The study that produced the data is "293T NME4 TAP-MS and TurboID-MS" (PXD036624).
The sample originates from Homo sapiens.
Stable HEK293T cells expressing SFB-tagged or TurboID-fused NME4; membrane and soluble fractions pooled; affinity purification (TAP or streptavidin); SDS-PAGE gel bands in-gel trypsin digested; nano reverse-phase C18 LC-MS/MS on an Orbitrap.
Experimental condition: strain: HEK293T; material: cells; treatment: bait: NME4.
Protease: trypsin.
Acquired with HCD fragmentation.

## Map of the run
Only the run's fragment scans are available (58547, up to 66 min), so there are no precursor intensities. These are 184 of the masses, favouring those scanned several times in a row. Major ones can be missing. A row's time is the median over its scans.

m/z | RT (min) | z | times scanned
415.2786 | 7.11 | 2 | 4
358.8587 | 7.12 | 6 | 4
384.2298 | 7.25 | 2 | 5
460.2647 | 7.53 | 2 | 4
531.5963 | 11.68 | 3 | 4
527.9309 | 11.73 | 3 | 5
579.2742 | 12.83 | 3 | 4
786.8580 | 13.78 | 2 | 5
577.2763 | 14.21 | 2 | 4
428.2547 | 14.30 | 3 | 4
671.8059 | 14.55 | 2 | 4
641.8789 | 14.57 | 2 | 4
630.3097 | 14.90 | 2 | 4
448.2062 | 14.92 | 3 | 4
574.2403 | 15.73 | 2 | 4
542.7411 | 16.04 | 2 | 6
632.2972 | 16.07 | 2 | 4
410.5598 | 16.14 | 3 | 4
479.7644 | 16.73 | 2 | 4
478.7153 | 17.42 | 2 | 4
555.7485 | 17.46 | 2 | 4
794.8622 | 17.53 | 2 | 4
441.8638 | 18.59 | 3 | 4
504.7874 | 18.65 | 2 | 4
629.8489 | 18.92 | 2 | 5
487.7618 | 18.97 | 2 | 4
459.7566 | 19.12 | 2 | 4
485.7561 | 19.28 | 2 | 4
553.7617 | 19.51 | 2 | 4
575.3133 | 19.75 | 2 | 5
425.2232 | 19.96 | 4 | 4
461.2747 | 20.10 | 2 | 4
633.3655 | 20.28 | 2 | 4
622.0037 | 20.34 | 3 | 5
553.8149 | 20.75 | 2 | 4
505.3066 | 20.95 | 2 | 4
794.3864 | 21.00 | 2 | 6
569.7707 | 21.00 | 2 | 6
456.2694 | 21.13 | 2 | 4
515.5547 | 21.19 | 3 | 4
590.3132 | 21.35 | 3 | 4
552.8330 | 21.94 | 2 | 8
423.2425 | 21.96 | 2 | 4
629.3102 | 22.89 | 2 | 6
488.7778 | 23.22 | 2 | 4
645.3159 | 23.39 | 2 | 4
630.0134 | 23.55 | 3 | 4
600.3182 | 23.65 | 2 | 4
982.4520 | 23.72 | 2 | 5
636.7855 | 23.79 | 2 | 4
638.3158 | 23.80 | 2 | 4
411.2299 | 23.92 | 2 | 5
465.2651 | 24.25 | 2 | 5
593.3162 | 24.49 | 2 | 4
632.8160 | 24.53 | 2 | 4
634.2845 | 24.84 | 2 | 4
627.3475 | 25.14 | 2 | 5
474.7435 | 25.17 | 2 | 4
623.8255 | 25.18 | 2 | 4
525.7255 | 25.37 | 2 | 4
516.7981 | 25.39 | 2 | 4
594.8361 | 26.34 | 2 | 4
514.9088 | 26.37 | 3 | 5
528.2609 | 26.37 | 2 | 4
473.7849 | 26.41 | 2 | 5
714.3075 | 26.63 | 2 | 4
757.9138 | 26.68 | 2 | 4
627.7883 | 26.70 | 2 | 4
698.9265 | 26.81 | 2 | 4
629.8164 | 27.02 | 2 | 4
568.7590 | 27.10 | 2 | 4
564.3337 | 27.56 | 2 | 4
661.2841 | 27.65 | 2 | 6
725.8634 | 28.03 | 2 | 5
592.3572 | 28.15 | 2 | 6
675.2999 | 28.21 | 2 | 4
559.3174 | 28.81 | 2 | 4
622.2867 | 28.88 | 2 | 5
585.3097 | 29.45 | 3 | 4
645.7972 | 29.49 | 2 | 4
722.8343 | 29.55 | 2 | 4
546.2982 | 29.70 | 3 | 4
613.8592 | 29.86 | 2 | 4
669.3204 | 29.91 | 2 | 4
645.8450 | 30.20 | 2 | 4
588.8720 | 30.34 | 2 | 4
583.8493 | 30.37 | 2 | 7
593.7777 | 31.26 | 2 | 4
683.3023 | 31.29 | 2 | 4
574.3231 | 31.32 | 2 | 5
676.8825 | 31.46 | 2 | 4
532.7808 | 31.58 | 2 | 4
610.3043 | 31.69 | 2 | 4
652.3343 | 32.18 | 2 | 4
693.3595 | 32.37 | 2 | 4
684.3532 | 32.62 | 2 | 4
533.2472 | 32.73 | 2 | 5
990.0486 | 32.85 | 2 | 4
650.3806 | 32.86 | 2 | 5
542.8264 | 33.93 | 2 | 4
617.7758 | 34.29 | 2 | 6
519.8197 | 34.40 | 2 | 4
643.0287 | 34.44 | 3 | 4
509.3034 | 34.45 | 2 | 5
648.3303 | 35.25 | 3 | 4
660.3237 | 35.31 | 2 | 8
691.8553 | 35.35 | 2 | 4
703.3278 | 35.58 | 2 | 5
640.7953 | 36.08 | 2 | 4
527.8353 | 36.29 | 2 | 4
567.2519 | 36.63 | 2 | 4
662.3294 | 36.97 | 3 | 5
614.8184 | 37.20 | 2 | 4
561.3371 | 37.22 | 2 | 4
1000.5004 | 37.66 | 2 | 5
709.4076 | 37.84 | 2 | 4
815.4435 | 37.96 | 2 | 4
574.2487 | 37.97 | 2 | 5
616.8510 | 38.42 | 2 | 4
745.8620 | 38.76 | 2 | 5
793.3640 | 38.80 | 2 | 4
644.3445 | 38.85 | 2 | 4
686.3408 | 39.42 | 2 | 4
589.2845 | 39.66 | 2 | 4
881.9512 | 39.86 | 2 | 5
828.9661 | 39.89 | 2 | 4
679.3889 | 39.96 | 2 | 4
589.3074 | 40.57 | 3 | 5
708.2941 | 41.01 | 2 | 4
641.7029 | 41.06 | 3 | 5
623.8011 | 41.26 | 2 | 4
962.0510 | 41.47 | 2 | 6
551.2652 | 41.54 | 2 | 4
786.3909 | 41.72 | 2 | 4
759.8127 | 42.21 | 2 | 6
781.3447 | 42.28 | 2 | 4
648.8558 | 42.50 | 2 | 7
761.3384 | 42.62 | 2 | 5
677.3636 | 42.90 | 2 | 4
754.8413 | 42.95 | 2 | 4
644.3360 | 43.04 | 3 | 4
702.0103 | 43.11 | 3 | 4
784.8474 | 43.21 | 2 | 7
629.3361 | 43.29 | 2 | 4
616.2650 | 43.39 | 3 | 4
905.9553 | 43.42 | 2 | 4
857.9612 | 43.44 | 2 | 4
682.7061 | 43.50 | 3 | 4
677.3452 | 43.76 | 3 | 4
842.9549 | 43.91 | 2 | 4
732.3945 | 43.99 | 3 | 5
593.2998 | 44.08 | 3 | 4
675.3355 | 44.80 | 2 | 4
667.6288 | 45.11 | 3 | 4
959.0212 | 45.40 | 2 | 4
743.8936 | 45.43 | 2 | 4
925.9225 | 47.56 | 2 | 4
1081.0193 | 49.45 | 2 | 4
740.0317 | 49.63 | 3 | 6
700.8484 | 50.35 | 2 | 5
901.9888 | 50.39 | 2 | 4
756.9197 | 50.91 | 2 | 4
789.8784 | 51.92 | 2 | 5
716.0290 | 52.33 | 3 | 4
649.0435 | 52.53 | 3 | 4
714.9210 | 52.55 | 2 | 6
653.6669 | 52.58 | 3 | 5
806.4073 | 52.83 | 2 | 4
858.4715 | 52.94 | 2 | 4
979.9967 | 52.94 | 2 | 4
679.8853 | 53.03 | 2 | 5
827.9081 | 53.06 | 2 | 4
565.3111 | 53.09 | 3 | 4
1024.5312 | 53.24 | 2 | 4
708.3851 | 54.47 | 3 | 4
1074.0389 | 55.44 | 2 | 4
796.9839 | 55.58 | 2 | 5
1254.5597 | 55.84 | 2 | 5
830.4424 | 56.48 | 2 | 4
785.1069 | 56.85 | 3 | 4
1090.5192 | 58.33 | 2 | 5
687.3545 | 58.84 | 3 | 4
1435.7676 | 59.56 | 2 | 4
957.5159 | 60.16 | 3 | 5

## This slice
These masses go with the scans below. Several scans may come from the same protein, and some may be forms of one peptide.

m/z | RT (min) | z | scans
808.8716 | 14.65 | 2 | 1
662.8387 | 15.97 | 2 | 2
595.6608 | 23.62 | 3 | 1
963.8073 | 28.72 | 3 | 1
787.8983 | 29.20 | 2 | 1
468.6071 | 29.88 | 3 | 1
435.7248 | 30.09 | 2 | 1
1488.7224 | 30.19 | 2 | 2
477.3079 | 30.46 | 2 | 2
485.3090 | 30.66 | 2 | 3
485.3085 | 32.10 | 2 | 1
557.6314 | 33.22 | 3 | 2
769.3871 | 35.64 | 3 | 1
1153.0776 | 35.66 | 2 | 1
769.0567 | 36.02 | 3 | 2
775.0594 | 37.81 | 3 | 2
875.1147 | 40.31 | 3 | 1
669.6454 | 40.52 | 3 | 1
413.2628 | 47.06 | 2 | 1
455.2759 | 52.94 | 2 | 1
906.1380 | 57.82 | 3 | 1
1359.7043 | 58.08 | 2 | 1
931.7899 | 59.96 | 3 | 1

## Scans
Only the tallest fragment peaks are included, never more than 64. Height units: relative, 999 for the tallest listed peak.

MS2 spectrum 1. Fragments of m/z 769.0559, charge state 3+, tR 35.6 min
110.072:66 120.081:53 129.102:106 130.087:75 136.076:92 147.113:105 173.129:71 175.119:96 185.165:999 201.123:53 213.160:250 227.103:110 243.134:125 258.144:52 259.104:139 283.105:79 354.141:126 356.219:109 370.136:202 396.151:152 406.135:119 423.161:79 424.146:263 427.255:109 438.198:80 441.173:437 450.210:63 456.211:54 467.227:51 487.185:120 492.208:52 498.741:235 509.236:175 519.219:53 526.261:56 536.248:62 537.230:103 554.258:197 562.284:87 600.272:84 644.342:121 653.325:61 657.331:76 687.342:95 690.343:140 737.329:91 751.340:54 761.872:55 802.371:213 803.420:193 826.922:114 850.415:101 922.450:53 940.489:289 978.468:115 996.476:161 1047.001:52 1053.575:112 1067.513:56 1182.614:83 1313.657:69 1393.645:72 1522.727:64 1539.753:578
Peak annotations: 185.165 = a2, 1539.753 = y13, 940.489 = y8, 213.160 = b2, 370.136 = SD[Dehydrated]GQ internal, 803.420 = y7, 690.343 = y6, 354.141 = D[Dehydrated]GQA internal, 243.134 = EI internal, 487.185 = PEME internal, 826.922 = y14^2, 1053.575 = y9, 227.103 = PE internal, 129.102 = y1-H2O, 147.113 = y1, 737.329 = PEMEIH internal, 562.284 = y5, 600.272 = PEMEI internal, 1182.614 = y10, 283.105 = D[Dehydrated]GQ internal, 657.331 = y11^2, 130.087 = y1-NH3, 1313.657 = y11, 110.072 = imm(H), 1522.727 = y13-NH3, 653.325 = b7, 761.872 = y13-NH3^2, 1047.001 = y19^2, 258.144 = y2-H2O
Peptide call: LVSD[Dehydrated]GQALPEMEIHLQTNAEK (tentative); or LVS[Dehydrated]DGQALPEMEIHLQTNAEK (tentative)
The peaks do not settle the modification site.
Source protein: Heat shock protein 75 kDa, mitochondrial (TRAP1, Q12931)

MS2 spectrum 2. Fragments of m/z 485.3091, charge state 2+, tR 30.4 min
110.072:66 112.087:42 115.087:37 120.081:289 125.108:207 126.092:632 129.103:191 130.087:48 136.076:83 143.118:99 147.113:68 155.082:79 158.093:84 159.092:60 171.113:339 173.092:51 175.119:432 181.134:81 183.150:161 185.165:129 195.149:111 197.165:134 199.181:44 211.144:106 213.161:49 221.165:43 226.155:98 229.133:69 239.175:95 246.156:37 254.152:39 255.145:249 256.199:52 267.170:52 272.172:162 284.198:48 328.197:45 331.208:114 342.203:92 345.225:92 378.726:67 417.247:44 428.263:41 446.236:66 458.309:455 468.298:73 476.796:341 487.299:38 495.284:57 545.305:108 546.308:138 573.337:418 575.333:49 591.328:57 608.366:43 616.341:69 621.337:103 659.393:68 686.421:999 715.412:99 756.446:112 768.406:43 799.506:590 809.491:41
Peak annotations: 686.421 = y6, 799.506 = y7, 458.309 = y4, 175.119 = y1, 573.337 = y5, 476.796 = precursor-NH3^2, 171.113 = b1, 185.165 = IV-CO internal, 143.118 = a1, 342.203 = LLD internal, 345.225 = y3, 158.093 = y1-NH3, 229.133 = y2-NH3, 495.284 = b4-NH3, 267.170 = b2-NH3, 213.161 = IV internal, 284.198 = b2, 328.197 = y3-NH3, 608.366 = b5-NH3, 112.087 = imm(R-NH3), 246.156 = y2
Peptide call: [Acetyl]-KLLDIVAR (good)
Source protein: Heat shock protein 75 kDa, mitochondrial (TRAP1, Q12931)

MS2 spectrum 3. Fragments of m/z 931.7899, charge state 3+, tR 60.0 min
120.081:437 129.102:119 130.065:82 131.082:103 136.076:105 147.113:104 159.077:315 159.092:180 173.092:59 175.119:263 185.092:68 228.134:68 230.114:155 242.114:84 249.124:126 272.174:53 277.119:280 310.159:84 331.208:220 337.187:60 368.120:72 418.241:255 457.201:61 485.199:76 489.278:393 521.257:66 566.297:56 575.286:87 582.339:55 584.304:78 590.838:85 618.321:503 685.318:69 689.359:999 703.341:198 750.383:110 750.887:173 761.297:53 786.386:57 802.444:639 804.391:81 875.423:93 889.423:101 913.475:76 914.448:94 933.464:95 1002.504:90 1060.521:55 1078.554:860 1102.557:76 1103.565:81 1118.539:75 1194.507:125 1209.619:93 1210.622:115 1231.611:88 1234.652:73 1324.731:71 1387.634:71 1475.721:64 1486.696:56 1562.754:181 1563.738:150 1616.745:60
Peak annotations: 689.359 = y7, 1078.554 = y10, 802.444 = y8, 618.321 = y6, 120.081 = imm(F), 489.278 = y5, 159.077 = b2, 277.119 = FE internal, 175.119 = y1, 418.241 = y4, 331.208 = y3, 1562.754 = y16, 159.092 = imm(W), 230.114 = b3, 249.124 = FE-CO internal, 136.076 = imm(Y), 131.082 = a2, 1231.611 = b12, 575.286 = PGSLGY internal, 242.114 = PGS internal, 804.391 = b9, 584.304 = b7, 913.475 = y9-H2O, 1234.652 = y12, 1475.721 = y15, 1616.745 = b17, 786.386 = b9-H2O, 566.297 = b7-H2O
Peptide call: SAAPGSLGYQWLSD[Dehydrated]GSGVFEIAEASGVR (tentative); or SAAPGSLGYQWLSDGS[Dehydrated]GVFEIAEASGVR (speculative); or SAAPGSLGYQWLS[Dehydrated]DGSGVFEIAEASGVR (speculative)
The peaks do not settle the modification site.
Source protein: Heat shock protein 75 kDa, mitochondrial (TRAP1, Q12931)

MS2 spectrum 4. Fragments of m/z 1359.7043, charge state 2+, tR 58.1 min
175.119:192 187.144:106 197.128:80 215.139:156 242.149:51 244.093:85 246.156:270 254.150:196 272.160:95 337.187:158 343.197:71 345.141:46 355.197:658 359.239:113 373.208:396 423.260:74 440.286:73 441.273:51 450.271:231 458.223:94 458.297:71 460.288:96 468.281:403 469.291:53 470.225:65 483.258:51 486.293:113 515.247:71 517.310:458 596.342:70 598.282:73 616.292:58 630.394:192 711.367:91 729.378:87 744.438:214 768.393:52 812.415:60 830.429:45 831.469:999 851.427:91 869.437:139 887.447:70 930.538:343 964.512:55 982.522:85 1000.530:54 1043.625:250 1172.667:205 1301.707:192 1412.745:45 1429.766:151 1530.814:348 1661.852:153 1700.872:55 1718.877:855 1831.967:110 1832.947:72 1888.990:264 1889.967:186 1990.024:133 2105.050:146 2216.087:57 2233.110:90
Peak annotations: 831.469 = y8, 1718.877 = y16, 355.197 = b4-H2O, 517.310 = y5, 468.281 = b5-H2O, 373.208 = b4, 1530.814 = y14, 930.538 = y9, 246.156 = y2, 1888.990 = y18, 1043.625 = y10, 744.438 = y7, 1172.667 = y11, 254.150 = b3-H2O, 630.394 = y6, 175.119 = y1, 1301.707 = y12, 215.139 = TI internal, 1661.852 = y15, 1429.766 = y13, 2105.050 = y20, 869.437 = b9-H2O, 1990.024 = y19, 486.293 = b5, 359.239 = y3, 1831.967 = y17, 187.144 = TI-CO internal, 460.288 = y4, 272.160 = b3, 458.223 = TIQD internal, 851.427 = y16-NH3^2, 711.367 = b7-H2O, 2233.110 = y21, 729.378 = b7, 244.093 = QD internal, 982.522 = b10-H2O, 197.128 = TI-H2O internal, 343.197 = TIQ internal, 458.297 = a5, 887.447 = b9, 596.342 = b6-H2O, 812.415 = b8-H2O, 2216.087 = y21-NH3, 1700.872 = y16-H2O, 1000.530 = b10, 242.149 = IQ internal, 345.141 = QDT internal, 1412.745 = y13-NH3, 830.429 = b8
Peptide call: GTITIQDTGIGMTQEELVSNLGTIAR (firm)
Source protein: Heat shock protein 75 kDa, mitochondrial (TRAP1, Q12931)

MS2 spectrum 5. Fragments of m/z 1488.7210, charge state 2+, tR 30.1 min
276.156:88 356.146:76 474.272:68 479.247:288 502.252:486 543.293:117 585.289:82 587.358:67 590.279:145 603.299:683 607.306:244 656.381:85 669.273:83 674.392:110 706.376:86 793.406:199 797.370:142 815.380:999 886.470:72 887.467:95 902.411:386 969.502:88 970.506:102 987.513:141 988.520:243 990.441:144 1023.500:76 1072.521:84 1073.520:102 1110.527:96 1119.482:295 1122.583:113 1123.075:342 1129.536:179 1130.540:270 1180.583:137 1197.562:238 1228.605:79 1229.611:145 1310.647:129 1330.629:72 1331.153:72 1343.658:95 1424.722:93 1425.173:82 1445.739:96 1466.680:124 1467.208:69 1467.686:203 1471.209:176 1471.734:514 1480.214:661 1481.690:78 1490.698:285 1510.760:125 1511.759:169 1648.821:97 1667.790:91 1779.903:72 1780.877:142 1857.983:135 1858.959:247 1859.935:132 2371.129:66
Peak annotations: 1480.214 = precursor-NH3^2, 1119.482 = b10, 479.247 = y5, 607.306 = y6, 1197.562 = y12, 1467.686 = b13 13C, 793.406 = y8, 1511.759 = y15 13C, 590.279 = y6-NH3, 990.441 = b9, 1310.647 = y13, 1510.760 = y15, 1466.680 = b13, 1122.583 = y21^2, 1110.527 = y11, 706.376 = y7, 356.146 = EEP internal, 1023.500 = y10
Peptide call: STQTAEDKEEPLHSIISSTESVQGSTSK (good)
Source protein: Heat shock protein 75 kDa, mitochondrial (TRAP1, Q12931)

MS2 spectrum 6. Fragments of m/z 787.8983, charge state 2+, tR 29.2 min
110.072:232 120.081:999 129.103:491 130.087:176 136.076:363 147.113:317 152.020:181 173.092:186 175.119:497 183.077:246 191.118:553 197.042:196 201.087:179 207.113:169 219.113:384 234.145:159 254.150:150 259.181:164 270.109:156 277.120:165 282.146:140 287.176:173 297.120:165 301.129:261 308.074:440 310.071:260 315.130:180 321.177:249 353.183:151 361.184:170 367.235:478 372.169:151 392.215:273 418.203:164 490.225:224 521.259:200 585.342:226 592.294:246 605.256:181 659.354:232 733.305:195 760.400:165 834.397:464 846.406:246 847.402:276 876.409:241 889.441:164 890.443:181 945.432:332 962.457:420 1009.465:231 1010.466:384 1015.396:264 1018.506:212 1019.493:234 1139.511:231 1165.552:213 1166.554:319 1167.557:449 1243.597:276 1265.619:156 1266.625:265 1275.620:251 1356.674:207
Peak annotations: 120.081 = imm(F), 191.118 = a2, 129.103 = y1-H2O, 834.397 = y8, 1167.557 = b11-NH3 13C, 962.457 = y9, 219.113 = b2, 945.432 = y9-NH3, 1166.554 = b11-NH3, 147.113 = y1, 1243.597 = y12, 392.215 = y4, 321.177 = y3, 592.294 = y6, 1356.674 = y13, 521.259 = y5, 130.087 = y1-NH3, 234.145 = y2, 282.146 = LD[Dehydrated]A internal
Peptide call: AFLD[Dehydrated]ALQNQAEASSK (good)
Source protein: Heat shock protein 75 kDa, mitochondrial (TRAP1, Q12931)

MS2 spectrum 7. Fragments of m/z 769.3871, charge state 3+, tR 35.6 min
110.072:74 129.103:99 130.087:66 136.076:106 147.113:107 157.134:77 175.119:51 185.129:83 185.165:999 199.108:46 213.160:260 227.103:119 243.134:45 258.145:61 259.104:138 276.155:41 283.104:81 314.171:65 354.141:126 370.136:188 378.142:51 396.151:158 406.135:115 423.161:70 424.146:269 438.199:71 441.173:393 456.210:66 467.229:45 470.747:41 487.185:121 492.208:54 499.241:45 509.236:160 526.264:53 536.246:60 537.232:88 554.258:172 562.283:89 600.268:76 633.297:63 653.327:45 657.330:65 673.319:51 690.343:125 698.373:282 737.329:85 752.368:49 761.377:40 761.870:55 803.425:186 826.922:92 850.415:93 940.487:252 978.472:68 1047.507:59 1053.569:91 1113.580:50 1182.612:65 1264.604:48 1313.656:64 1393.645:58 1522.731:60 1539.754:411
Peak annotations: 185.165 = a2, 1539.754 = y13, 213.160 = b2, 940.487 = y8, 803.425 = y7, 690.343 = y6, 487.185 = PEME internal, 227.103 = PE internal, 147.113 = y1, 129.103 = y1-H2O, 826.922 = y14^2, 1053.569 = y9, 562.283 = y5, 737.329 = PEMEIH internal, 185.129 = AL internal, 157.134 = AL-CO internal, 600.268 = PEMEI internal, 110.072 = imm(H), 130.087 = y1-NH3, 657.330 = y11^2, 1182.612 = y10, 1313.656 = y11, 258.145 = y2-H2O, 1522.731 = y13-NH3, 761.870 = y13-NH3^2, 673.319 = y6-NH3, 752.368 = b14^2, 199.108 = PE-CO internal, 243.134 = EI internal, 470.747 = y8^2, 276.155 = y2, 761.377 = y13-H2O^2
Peptide call: LVSDGQ[Ammonia-loss]ALPEMEIHLQTNAEK (fair)
Source protein: Heat shock protein 75 kDa, mitochondrial (TRAP1, Q12931), if the peptide is right

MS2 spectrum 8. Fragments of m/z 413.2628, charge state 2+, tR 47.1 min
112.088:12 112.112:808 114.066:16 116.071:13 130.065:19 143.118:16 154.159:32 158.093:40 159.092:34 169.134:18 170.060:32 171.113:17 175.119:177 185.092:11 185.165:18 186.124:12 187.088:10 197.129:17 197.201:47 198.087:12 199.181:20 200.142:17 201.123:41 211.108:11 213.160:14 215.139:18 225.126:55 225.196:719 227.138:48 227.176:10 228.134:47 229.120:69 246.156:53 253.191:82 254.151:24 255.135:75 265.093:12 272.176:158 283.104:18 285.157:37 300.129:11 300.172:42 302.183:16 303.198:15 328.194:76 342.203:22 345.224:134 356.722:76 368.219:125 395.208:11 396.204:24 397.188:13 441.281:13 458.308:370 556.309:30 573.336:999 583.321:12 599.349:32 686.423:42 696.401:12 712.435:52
Relative to scan 2, this peptide measures about 144.09 Da lighter. The peaks in common include that scan's y1, y2, y3, y4, y5 and y6.
Peak annotations: 573.336 = y5, 112.112 = a1, 225.196 = a2, 458.308 = y4, 175.119 = y1, 345.224 = y3, 368.219 = b3, 253.191 = b2, 229.120 = LD internal, 246.156 = y2, 686.423 = y6, 201.123 = LD-CO internal, 158.093 = y1-NH3, 556.309 = y5-NH3, 342.203 = LDI internal, 185.165 = IV-CO internal, 171.113 = VA internal, 143.118 = VA-CO internal, 213.160 = IV internal, 441.281 = y4-NH3, 112.088 = imm(R-NH3)
Peptide call: [Delta:H(2)C(2)]-LLDIVAR (fair)
Source protein: Heat shock protein 75 kDa, mitochondrial (TRAP1, Q12931), if the peptide is right

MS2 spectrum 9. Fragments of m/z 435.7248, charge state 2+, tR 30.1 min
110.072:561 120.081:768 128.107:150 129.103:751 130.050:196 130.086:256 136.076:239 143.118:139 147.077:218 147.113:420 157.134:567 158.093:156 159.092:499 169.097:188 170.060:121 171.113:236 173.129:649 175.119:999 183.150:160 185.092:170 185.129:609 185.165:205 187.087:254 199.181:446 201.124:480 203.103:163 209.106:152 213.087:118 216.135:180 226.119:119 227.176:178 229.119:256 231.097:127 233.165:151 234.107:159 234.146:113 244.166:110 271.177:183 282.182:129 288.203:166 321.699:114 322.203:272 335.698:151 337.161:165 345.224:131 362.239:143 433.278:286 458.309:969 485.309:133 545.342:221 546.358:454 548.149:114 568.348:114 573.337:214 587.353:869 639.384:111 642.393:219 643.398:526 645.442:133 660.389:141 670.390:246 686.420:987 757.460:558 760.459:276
Peak annotations: no ion series assigned
Peptide call: unidentified

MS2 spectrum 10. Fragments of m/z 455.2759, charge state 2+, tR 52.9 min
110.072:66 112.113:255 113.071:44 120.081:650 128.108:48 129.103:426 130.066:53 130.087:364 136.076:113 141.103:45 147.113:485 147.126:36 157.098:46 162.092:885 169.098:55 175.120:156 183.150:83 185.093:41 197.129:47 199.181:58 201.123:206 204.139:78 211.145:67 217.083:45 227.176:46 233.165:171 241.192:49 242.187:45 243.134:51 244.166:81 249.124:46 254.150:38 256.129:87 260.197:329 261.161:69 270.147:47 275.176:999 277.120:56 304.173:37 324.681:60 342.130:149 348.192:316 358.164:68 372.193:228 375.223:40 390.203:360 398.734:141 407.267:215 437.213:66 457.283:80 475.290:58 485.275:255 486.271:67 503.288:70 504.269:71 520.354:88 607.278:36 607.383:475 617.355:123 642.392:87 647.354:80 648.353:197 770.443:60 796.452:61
Peak annotations: 275.176 = a2, 120.081 = imm(F), 147.113 = y1, 607.383 = y5, 129.103 = y1-H2O, 130.087 = y1-NH3, 390.203 = b3, 260.197 = y2, 348.192 = SLF internal, 485.275 = b4-H2O, 112.113 = a1, 372.193 = b3-H2O, 407.267 = y3, 201.123 = SL internal, 233.165 = LF-CO internal, 136.076 = imm(Y), 520.354 = y4, 503.288 = b4, 261.161 = LF internal, 770.443 = y6, 475.290 = a4, 242.187 = y2-H2O
Peptide call: [Delta:H(2)C(2)]-LYSLFLK (good)
Source protein: Succinate--CoA ligase [ADP-forming] subunit beta, mitochondrial (SUCLA2, Q9P2R7) (or a close relative)

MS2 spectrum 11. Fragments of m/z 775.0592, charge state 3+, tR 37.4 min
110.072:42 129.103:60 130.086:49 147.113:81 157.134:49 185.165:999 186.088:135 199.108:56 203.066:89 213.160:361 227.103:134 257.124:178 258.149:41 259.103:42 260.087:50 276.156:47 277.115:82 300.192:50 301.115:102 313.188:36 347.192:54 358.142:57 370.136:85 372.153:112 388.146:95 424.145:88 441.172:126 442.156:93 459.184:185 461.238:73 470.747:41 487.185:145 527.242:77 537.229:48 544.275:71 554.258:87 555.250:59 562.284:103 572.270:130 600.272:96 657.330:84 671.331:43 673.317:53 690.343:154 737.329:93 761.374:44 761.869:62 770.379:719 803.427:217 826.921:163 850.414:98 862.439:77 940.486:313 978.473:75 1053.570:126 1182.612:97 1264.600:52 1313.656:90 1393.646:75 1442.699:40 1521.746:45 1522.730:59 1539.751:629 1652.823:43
Peak annotations: 185.165 = a2, 770.379 = y13^2, 1539.751 = y13, 213.160 = b2, 940.486 = y8, 803.427 = y7, 257.124 = GQA internal, 826.921 = y14^2, 690.343 = y6, 487.185 = PEME internal, 186.088 = GQ internal, 227.103 = PE internal, 1053.570 = y9, 372.153 = DGQA internal, 562.284 = y5, 301.115 = DGQ internal, 1182.612 = y10, 600.272 = PEMEI internal, 388.146 = SDGQ internal, 737.329 = PEMEIH internal, 1313.656 = y11, 203.066 = SD internal, 657.330 = y11^2, 147.113 = y1, 862.439 = y15^2, 461.238 = y4, 544.275 = y5-H2O, 761.869 = y13-NH3^2, 129.103 = y1-H2O, 1522.730 = y13-NH3, 358.142 = PEM internal, 199.108 = PE-CO internal, 347.192 = y3, 673.317 = y6-NH3, 260.087 = SDG internal, 300.192 = b3, 130.086 = y1-NH3, 276.156 = y2, 1521.746 = y13-H2O, 761.374 = y13-H2O^2, 671.331 = b7, 1652.823 = y14, 110.072 = imm(H), 258.149 = y2-H2O, 470.747 = y8^2, 1442.699 = y12, 313.188 = QAL internal
Peptide call: LVSDGQALPEMEIHLQTNAEK (firm)
Source protein: Heat shock protein 75 kDa, mitochondrial (TRAP1, Q12931)

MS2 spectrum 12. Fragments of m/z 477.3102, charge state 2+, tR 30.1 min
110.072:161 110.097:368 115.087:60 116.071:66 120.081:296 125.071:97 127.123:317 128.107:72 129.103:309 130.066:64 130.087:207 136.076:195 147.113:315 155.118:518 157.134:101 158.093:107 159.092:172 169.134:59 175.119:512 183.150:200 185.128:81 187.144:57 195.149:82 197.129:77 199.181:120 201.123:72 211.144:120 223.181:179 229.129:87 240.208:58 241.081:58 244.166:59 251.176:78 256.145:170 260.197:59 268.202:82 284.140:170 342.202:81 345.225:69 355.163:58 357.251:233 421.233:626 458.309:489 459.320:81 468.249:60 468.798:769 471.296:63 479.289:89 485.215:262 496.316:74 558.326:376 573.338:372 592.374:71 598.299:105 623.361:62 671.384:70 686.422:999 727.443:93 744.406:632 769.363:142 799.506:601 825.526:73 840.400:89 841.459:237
Relative to scan 2, the neutral mass is about 16.00 Da lighter. The peaks in common include that scan's y1, y3, y4, y5, y6 and y7. Moved by the same mass: that scan's b1 to 155.118, b2 to 268.202.
Peak annotations: 686.422 = y6, 468.798 = precursor-NH3^2, 799.506 = y7, 155.118 = b1, 175.119 = y1, 458.309 = y4, 573.338 = y5, 127.123 = a1, 158.093 = y1-NH3, 479.289 = b4-NH3, 229.129 = y2-NH3, 268.202 = b2, 342.202 = LLD internal, 251.176 = b2-NH3, 496.316 = b4, 592.374 = b5-NH3, 345.225 = y3, 240.208 = a2
Peptide call: [Delta:H(2)C(2)]-KLLDIVAR (good)
Source protein: Heat shock protein 75 kDa, mitochondrial (TRAP1, Q12931)

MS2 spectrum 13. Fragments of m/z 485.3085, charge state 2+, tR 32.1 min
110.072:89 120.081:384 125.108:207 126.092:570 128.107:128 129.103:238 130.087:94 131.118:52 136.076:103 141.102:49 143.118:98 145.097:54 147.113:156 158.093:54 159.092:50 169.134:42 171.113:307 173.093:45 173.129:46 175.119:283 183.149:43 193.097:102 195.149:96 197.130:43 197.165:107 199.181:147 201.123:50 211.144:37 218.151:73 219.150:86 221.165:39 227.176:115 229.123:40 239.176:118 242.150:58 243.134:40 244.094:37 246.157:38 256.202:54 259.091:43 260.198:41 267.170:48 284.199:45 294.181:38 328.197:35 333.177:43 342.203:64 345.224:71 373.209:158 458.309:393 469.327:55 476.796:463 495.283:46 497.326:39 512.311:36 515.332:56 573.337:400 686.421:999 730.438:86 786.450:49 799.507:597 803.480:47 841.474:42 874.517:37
Same precursor as scan 2, but 2 min later. Recurring here: that scan's b2, y1, y2, y3, y4, y5, y6 and y7.
Peak annotations: 686.421 = y6, 799.507 = y7, 476.796 = precursor-NH3^2, 573.337 = y5, 458.309 = y4, 171.113 = b1, 175.119 = y1, 199.181 = LL-CO internal, 227.176 = LL internal, 143.118 = a1, 345.224 = y3, 342.203 = LLD internal, 158.093 = y1-NH3, 256.202 = a2, 267.170 = b2-NH3, 495.283 = b4-NH3, 284.199 = b2, 246.157 = y2, 512.311 = b4, 328.197 = y3-NH3
Peptide call: [Acetyl]-KLLDIVAR (good)
Source protein: Heat shock protein 75 kDa, mitochondrial (TRAP1, Q12931)

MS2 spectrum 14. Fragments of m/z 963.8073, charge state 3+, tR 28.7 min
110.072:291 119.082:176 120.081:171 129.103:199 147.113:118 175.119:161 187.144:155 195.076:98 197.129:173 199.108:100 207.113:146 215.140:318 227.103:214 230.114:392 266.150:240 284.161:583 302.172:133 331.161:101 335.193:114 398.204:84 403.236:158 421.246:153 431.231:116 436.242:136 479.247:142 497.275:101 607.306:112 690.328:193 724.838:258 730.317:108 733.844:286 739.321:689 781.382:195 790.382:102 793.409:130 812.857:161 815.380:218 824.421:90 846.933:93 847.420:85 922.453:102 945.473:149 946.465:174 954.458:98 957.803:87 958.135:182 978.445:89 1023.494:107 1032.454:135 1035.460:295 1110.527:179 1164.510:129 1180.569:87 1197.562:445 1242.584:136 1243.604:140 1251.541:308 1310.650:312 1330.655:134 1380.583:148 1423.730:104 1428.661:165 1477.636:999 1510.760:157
Compared with scan 5, this peptide measures about 87.03 Da lighter. Shared peaks include that scan's y5, y6, y8, y10, y11, y12, y13 and y15. Moved by the same mass: that scan's b10 to 1032.454 (b9 here).
Peak annotations: 1197.562 = y12, 230.114 = b2, 1310.650 = y13, 110.072 = imm(H), 733.844 = b13^2, 724.838 = b13-H2O^2, 129.103 = y1-H2O, 781.382 = b14-H2O^2, 690.328 = b12^2, 958.135 = precursor-NH3^3, 1110.527 = y11, 1510.760 = y15, 479.247 = y5, 1242.584 = b11, 1032.454 = b9, 1330.655 = y25^2, 793.409 = y8, 147.113 = y1, 335.193 = y3, 607.306 = y6, 1023.494 = y10, 1423.730 = y14, 922.453 = y9, 790.382 = b14^2, 331.161 = b3, 846.933 = b15^2, 824.421 = y16^2, 957.803 = precursor-H2O^3
Peptide call: TQTAEDKEEPLHSIISSTESVQGSTSK (firm)
Source protein: Heat shock protein 75 kDa, mitochondrial (TRAP1, Q12931)

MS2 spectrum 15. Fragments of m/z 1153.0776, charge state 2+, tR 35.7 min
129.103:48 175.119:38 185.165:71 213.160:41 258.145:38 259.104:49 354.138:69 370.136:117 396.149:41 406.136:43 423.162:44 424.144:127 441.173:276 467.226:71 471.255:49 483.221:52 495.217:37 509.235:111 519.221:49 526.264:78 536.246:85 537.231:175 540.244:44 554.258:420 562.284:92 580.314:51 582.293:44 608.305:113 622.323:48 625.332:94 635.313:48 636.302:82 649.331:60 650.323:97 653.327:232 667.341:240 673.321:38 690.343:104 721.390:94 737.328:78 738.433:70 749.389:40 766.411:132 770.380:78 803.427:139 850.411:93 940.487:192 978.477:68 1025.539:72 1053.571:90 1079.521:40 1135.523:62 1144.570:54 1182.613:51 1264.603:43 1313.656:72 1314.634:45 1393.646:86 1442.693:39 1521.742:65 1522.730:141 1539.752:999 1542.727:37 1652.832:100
Peak annotations: 1539.752 = y13, 653.327 = b7, 940.487 = y8, 1522.730 = y13-NH3, 803.427 = y7, 766.411 = b8, 370.136 = SD[Dehydrated]GQ internal, 690.343 = y6, 1652.832 = y14, 625.332 = a7, 562.284 = y5, 1053.571 = y9, 636.302 = b7-NH3, 737.328 = PEMEIH internal, 770.380 = y13^2, 1313.656 = y11, 185.165 = a2, 1521.742 = y13-H2O, 1144.570 = precursor-NH3^2, 1182.613 = y10, 129.103 = y1-H2O, 635.313 = b7-H2O, 582.293 = b6, 213.160 = b2, 749.389 = b8-NH3, 1442.693 = y12, 673.321 = y6-NH3, 258.145 = y2-H2O
Peptide call: LVSD[Dehydrated]GQALPEMEIHLQTNAEK (tentative); or LVS[Dehydrated]DGQALPEMEIHLQTNAEK (tentative)
The peaks do not settle the modification site.
Source protein: Heat shock protein 75 kDa, mitochondrial (TRAP1, Q12931)

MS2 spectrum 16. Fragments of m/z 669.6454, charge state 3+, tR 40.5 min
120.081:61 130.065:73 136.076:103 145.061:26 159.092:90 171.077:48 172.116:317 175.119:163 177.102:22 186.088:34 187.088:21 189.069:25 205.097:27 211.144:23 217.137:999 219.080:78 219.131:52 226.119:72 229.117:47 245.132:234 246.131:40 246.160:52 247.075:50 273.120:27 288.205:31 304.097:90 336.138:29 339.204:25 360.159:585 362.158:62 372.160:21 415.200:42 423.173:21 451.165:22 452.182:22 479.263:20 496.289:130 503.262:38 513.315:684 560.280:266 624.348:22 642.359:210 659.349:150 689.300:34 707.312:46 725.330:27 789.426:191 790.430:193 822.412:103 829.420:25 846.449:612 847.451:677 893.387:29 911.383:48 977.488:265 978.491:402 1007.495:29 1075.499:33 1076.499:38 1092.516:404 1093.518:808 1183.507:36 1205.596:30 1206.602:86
Peak annotations: no ion series assigned
Peptide call: not identified

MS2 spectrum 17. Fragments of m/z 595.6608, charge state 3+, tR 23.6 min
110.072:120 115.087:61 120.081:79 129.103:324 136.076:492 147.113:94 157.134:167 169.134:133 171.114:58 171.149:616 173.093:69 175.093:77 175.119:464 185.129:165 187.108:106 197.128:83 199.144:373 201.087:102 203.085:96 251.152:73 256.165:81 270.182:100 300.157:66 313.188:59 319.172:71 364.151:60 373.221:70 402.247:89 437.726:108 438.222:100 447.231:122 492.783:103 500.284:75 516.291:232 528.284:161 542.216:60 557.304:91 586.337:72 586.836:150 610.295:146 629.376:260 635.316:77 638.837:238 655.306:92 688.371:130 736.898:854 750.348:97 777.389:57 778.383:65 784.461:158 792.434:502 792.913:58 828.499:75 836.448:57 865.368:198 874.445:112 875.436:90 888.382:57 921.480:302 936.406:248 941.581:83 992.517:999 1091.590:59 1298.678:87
Peak annotations: 736.898 = y12^2, 136.076 = imm(Y), 175.119 = y1, 638.837 = y10^2, 157.134 = a2, 185.129 = b2, 688.371 = y11^2, 492.783 = y8^2, 557.304 = y9^2, 500.284 = y4, 313.188 = b3, 836.448 = y14^2
Peptide call: LAQPVYETVQRPLDR (firm)
Source protein: tRNA-dihydrouridine(20) synthase [NAD(P)+]-like (DUS2, Q9NX74)
Likely also present: VVAEYLNGAVR, 2+, precursor 595.83. Ions: 199.144 = b2, 270.182 = b3, 402.247 = y4, 516.291 = y5, 629.376 = y6, 792.434 = y7, 921.480 = y8, 992.517 = y9, 1091.590 = y10

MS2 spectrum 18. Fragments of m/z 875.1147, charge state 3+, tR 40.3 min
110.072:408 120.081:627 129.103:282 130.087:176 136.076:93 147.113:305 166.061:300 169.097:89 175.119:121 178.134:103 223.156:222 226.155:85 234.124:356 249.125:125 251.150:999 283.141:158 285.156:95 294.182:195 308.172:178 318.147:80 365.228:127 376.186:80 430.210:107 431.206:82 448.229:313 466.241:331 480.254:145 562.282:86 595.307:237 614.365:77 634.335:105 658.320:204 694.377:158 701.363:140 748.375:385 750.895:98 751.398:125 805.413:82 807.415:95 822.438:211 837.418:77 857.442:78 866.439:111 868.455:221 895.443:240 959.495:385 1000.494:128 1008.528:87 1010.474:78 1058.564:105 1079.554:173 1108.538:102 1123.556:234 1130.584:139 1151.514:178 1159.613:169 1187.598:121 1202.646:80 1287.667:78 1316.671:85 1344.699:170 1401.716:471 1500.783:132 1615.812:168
Peak annotations: 251.150 = b2, 120.081 = imm(F), 1401.716 = y14, 110.072 = imm(H), 959.495 = y8, 748.375 = b8, 466.241 = b5, 448.229 = b9^2, 147.113 = y1, 129.103 = y1-H2O, 895.443 = b9, 595.307 = y5, 1123.556 = b11, 223.156 = a2, 822.438 = y7, 658.320 = PANFLD internal, 294.182 = y2, 308.172 = b3, 130.087 = y1-NH3, 1079.554 = y21^2, 1344.699 = y13, 1159.613 = y10, 1615.812 = y16, 694.377 = y6, 283.141 = PAN internal, 480.254 = y8^2, 701.363 = y14^2, 1500.783 = y15, 751.398 = y15^2 13C, 430.210 = PANF internal, 1058.564 = y9, 634.335 = b7, 750.895 = y15^2, 169.097 = PA internal, 1008.528 = b10, 562.282 = b11^2, 805.413 = y7-NH3, 376.186 = FLD internal, 1287.667 = y12, 837.418 = y25^3
Peptide call: LHGGTPANFLDVGGGATVHQVTEAFK (firm)
Source protein: Succinate--CoA ligase [ADP-forming] subunit beta, mitochondrial (SUCLA2, Q9P2R7)

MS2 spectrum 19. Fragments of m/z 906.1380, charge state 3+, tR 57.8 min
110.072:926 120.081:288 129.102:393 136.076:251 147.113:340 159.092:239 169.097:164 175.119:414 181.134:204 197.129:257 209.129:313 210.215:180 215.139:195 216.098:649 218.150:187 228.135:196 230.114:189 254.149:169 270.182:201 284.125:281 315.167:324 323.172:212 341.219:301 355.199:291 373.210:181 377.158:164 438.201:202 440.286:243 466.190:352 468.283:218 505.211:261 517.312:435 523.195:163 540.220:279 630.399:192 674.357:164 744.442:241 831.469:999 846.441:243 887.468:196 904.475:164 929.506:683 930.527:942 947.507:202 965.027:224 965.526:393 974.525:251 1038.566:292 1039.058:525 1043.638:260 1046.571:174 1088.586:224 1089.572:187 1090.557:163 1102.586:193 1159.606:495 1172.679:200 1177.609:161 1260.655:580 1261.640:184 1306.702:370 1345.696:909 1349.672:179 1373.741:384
Peak annotations: 831.469 = y8, 930.527 = y9, 517.312 = y5, 175.119 = y1, 315.167 = SNL internal, 355.199 = b4-H2O, 1043.638 = y10, 744.442 = y7, 468.283 = b5-H2O, 1172.679 = y11, 228.135 = GIG internal, 887.468 = b9, 630.399 = y6, 373.210 = b4, 254.149 = b3-H2O
Peptide call: GTITIQDTGIGM[Oxidation]T[Dehydrated]QEELVSNLGTIAR (speculative); or GTITIQDT[Dehydrated]GIGM[Oxidation]TQEELVSNLGTIAR (speculative); or GTITIQD[Dehydrated]TGIGM[Oxidation]TQEELVSNLGTIAR (speculative); or GTITIQDTGIGM[Oxidation]TQE[Dehydrated]ELVSNLGTIAR (speculative)
The peaks do not settle the modification site.
Source protein: Heat shock protein 75 kDa, mitochondrial (TRAP1, Q12931), if the peptide is right

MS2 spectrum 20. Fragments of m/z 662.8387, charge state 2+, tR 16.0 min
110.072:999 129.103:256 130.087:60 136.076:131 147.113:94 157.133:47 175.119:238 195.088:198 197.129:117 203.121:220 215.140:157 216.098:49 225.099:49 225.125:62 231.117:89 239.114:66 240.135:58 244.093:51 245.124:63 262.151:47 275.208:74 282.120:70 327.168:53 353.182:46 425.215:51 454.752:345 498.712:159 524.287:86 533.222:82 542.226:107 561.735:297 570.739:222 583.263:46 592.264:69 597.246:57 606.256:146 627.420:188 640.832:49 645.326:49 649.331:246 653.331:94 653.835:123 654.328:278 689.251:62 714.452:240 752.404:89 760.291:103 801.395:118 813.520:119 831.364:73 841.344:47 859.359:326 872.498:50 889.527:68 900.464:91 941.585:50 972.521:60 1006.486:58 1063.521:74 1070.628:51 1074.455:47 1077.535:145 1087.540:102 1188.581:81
Peak annotations: 454.752 = y7^2, 654.328 = precursor-NH3^2, 175.119 = y1, 203.121 = a2, 1077.535 = y9-NH3, 136.076 = imm(Y), 653.835 = precursor-H2O^2, 801.395 = b7, 653.331 = y5, 900.464 = b8, 231.117 = b2, 752.404 = y6, 524.287 = y4, 1063.521 = b9, 245.124 = y2-NH3, 1006.486 = y8-NH3, 327.168 = y5^2, 425.215 = y3, 262.151 = y2
Peptide call: MVADRVEVYSR (firm)
Source protein: Heat shock protein 75 kDa, mitochondrial (TRAP1, Q12931)

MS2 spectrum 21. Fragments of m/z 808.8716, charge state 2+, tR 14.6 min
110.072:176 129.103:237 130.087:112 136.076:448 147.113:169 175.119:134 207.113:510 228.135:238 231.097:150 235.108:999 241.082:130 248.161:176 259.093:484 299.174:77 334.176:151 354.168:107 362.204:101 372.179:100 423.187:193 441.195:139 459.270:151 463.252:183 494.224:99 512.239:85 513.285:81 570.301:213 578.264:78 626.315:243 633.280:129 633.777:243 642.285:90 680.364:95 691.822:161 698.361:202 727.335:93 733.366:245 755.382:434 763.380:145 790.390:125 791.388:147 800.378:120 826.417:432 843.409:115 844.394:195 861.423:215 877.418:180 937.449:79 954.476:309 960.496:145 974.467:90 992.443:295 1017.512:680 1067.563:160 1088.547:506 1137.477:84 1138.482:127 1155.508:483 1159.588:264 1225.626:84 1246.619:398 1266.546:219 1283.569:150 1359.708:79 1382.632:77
Peak annotations: 235.108 = b2, 207.113 = a2, 1155.508 = y9, 136.076 = imm(Y), 992.443 = y8, 633.777 = y10-NH3^2, 626.315 = y5, 228.135 = VQ internal, 129.103 = y1-H2O, 1266.546 = y10-NH3, 463.252 = y4, 877.418 = y7, 110.072 = imm(H), 248.161 = y2, 147.113 = y1, 691.822 = y11^2, 334.176 = b3, 1283.569 = y10, 763.380 = y6, 633.280 = y10-H2O^2, 1138.482 = y9-NH3, 130.087 = y1-NH3, 362.204 = y3, 727.335 = y12^2, 642.285 = y10^2, 578.264 = y9^2, 299.174 = AVQ internal, 1382.632 = y11
Peptide call: YAVQYDNHYTNTK (firm)
Source protein: tRNA-dihydrouridine(20) synthase [NAD(P)+]-like (DUS2, Q9NX74)

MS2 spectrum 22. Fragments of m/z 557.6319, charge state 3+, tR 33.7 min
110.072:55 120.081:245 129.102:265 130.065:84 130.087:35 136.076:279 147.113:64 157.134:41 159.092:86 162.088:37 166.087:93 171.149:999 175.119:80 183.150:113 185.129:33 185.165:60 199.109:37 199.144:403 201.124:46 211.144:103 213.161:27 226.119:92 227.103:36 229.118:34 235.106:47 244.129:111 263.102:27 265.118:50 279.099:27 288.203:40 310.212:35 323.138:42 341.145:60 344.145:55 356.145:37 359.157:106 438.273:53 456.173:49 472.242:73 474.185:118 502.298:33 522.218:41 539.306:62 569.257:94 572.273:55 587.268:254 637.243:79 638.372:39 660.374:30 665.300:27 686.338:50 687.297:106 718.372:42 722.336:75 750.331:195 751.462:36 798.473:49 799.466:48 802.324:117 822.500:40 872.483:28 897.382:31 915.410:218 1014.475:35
Peak annotations: 171.149 = a2, 199.144 = b2, 129.102 = y1-H2O, 147.113 = y1, 438.273 = PLVQ internal, 201.124 = y2-NH3, 718.372 = y7, 310.212 = VPL internal, 130.087 = y1-NH3, 502.298 = y5
Peptide call: VVPLVQMGETDANVAK (good)
Source protein: Corrinoid adenosyltransferase MMAB (MMAB, Q96EY8)

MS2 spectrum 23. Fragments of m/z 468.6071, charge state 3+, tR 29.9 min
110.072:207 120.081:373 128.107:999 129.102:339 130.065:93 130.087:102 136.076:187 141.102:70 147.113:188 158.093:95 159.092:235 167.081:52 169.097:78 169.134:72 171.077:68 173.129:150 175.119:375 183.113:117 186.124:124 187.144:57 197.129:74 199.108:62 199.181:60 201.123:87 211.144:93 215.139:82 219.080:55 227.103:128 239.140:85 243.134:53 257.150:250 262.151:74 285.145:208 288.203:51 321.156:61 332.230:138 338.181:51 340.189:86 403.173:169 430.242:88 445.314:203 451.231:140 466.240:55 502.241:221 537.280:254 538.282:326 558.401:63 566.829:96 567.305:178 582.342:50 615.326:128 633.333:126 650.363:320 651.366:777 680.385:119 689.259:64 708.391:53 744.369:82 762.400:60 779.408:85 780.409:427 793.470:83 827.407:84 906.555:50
Peak annotations: 175.119 = y1, 110.072 = imm(H), 567.305 = y5, 173.129 = a2, 680.385 = y6, 183.113 = b2-H2O, 566.829 = y10^2, 158.093 = y1-NH3, 430.242 = y4, 201.123 = b2, 793.470 = y7, 906.555 = y8
Peptide call: ISAPELLLHSPAR (firm)
Source protein: Zinc finger protein 318 (ZNF318, Q5VUA4)

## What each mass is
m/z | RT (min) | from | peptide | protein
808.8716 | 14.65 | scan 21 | YAVQYDNHYTNTK | DUS2
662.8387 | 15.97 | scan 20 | MVADRVEVYSR | TRAP1
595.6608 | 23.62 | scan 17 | LAQPVYETVQRPLDR | DUS2
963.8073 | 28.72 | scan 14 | TQTAEDKEEPLHSIISSTESVQGSTSK | TRAP1
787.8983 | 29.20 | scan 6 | AFLD[Dehydrated]ALQNQAEASSK | TRAP1
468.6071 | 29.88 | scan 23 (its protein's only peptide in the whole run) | ISAPELLLHSPAR | ZNF318 (rests on one peptide)
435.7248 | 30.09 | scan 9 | unknown | -
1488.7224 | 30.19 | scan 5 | STQTAEDKEEPLHSIISSTESVQGSTSK | TRAP1
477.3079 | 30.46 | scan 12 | [Delta:H(2)C(2)]-KLLDIVAR | TRAP1
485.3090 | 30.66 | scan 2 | [Acetyl]-KLLDIVAR | TRAP1
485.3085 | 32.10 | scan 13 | [Acetyl]-KLLDIVAR | TRAP1
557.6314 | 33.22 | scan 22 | VVPLVQMGETDANVAK | MMAB
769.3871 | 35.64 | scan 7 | LVSDGQ[Ammonia-loss]ALPEMEIHLQTNAEK (uncertain) | TRAP1, if the peptide is right
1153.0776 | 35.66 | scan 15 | LVSD[Dehydrated]GQALPEMEIHLQTNAEK (site uncertain) | TRAP1
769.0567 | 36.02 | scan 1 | LVSD[Dehydrated]GQALPEMEIHLQTNAEK (site uncertain) | TRAP1
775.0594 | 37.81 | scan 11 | LVSDGQALPEMEIHLQTNAEK | TRAP1
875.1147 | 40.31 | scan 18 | LHGGTPANFLDVGGGATVHQVTEAFK | SUCLA2
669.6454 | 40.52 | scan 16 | unknown | -
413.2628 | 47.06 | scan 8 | [Delta:H(2)C(2)]-LLDIVAR (uncertain) | TRAP1, if the peptide is right
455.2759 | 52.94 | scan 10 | [Delta:H(2)C(2)]-LYSLFLK | SUCLA2 (or a close relative)
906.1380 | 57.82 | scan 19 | GTITIQDTGIGM[Oxidation]T[Dehydrated]QEELVSNLGTIAR (only a guess) | TRAP1, if the peptide is right
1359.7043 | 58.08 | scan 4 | GTITIQDTGIGMTQEELVSNLGTIAR | TRAP1
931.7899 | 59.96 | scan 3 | SAAPGSLGYQWLSD[Dehydrated]GSGVFEIAEASGVR (site uncertain) | TRAP1

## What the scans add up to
- Scans 1, 2, 3, 4, 5, 6, 11, 12, 13, 14, 15 and 20: 8 peptides of Heat shock protein 75 kDa, mitochondrial (TRAP1, Q12931). These scans cover residues 60-87, 96-103, 131-177, 182-196 and 210-248 of its 704 residues. Scans 7, 8 and 19 may belong here too.
- Scans 10 and 18: 2 peptides of Succinate--CoA ligase [ADP-forming] subunit beta, mitochondrial (SUCLA2, Q9P2R7). These scans cover residues 243-249 and 337-362 of its 463 residues. 1 of the peptides could also come from a close relative.
- Scans 17 and 21: 2 peptides of tRNA-dihydrouridine(20) synthase [NAD(P)+]-like (DUS2, Q9NX74). These scans cover residues 270-282 and 383-397 of its 493 residues.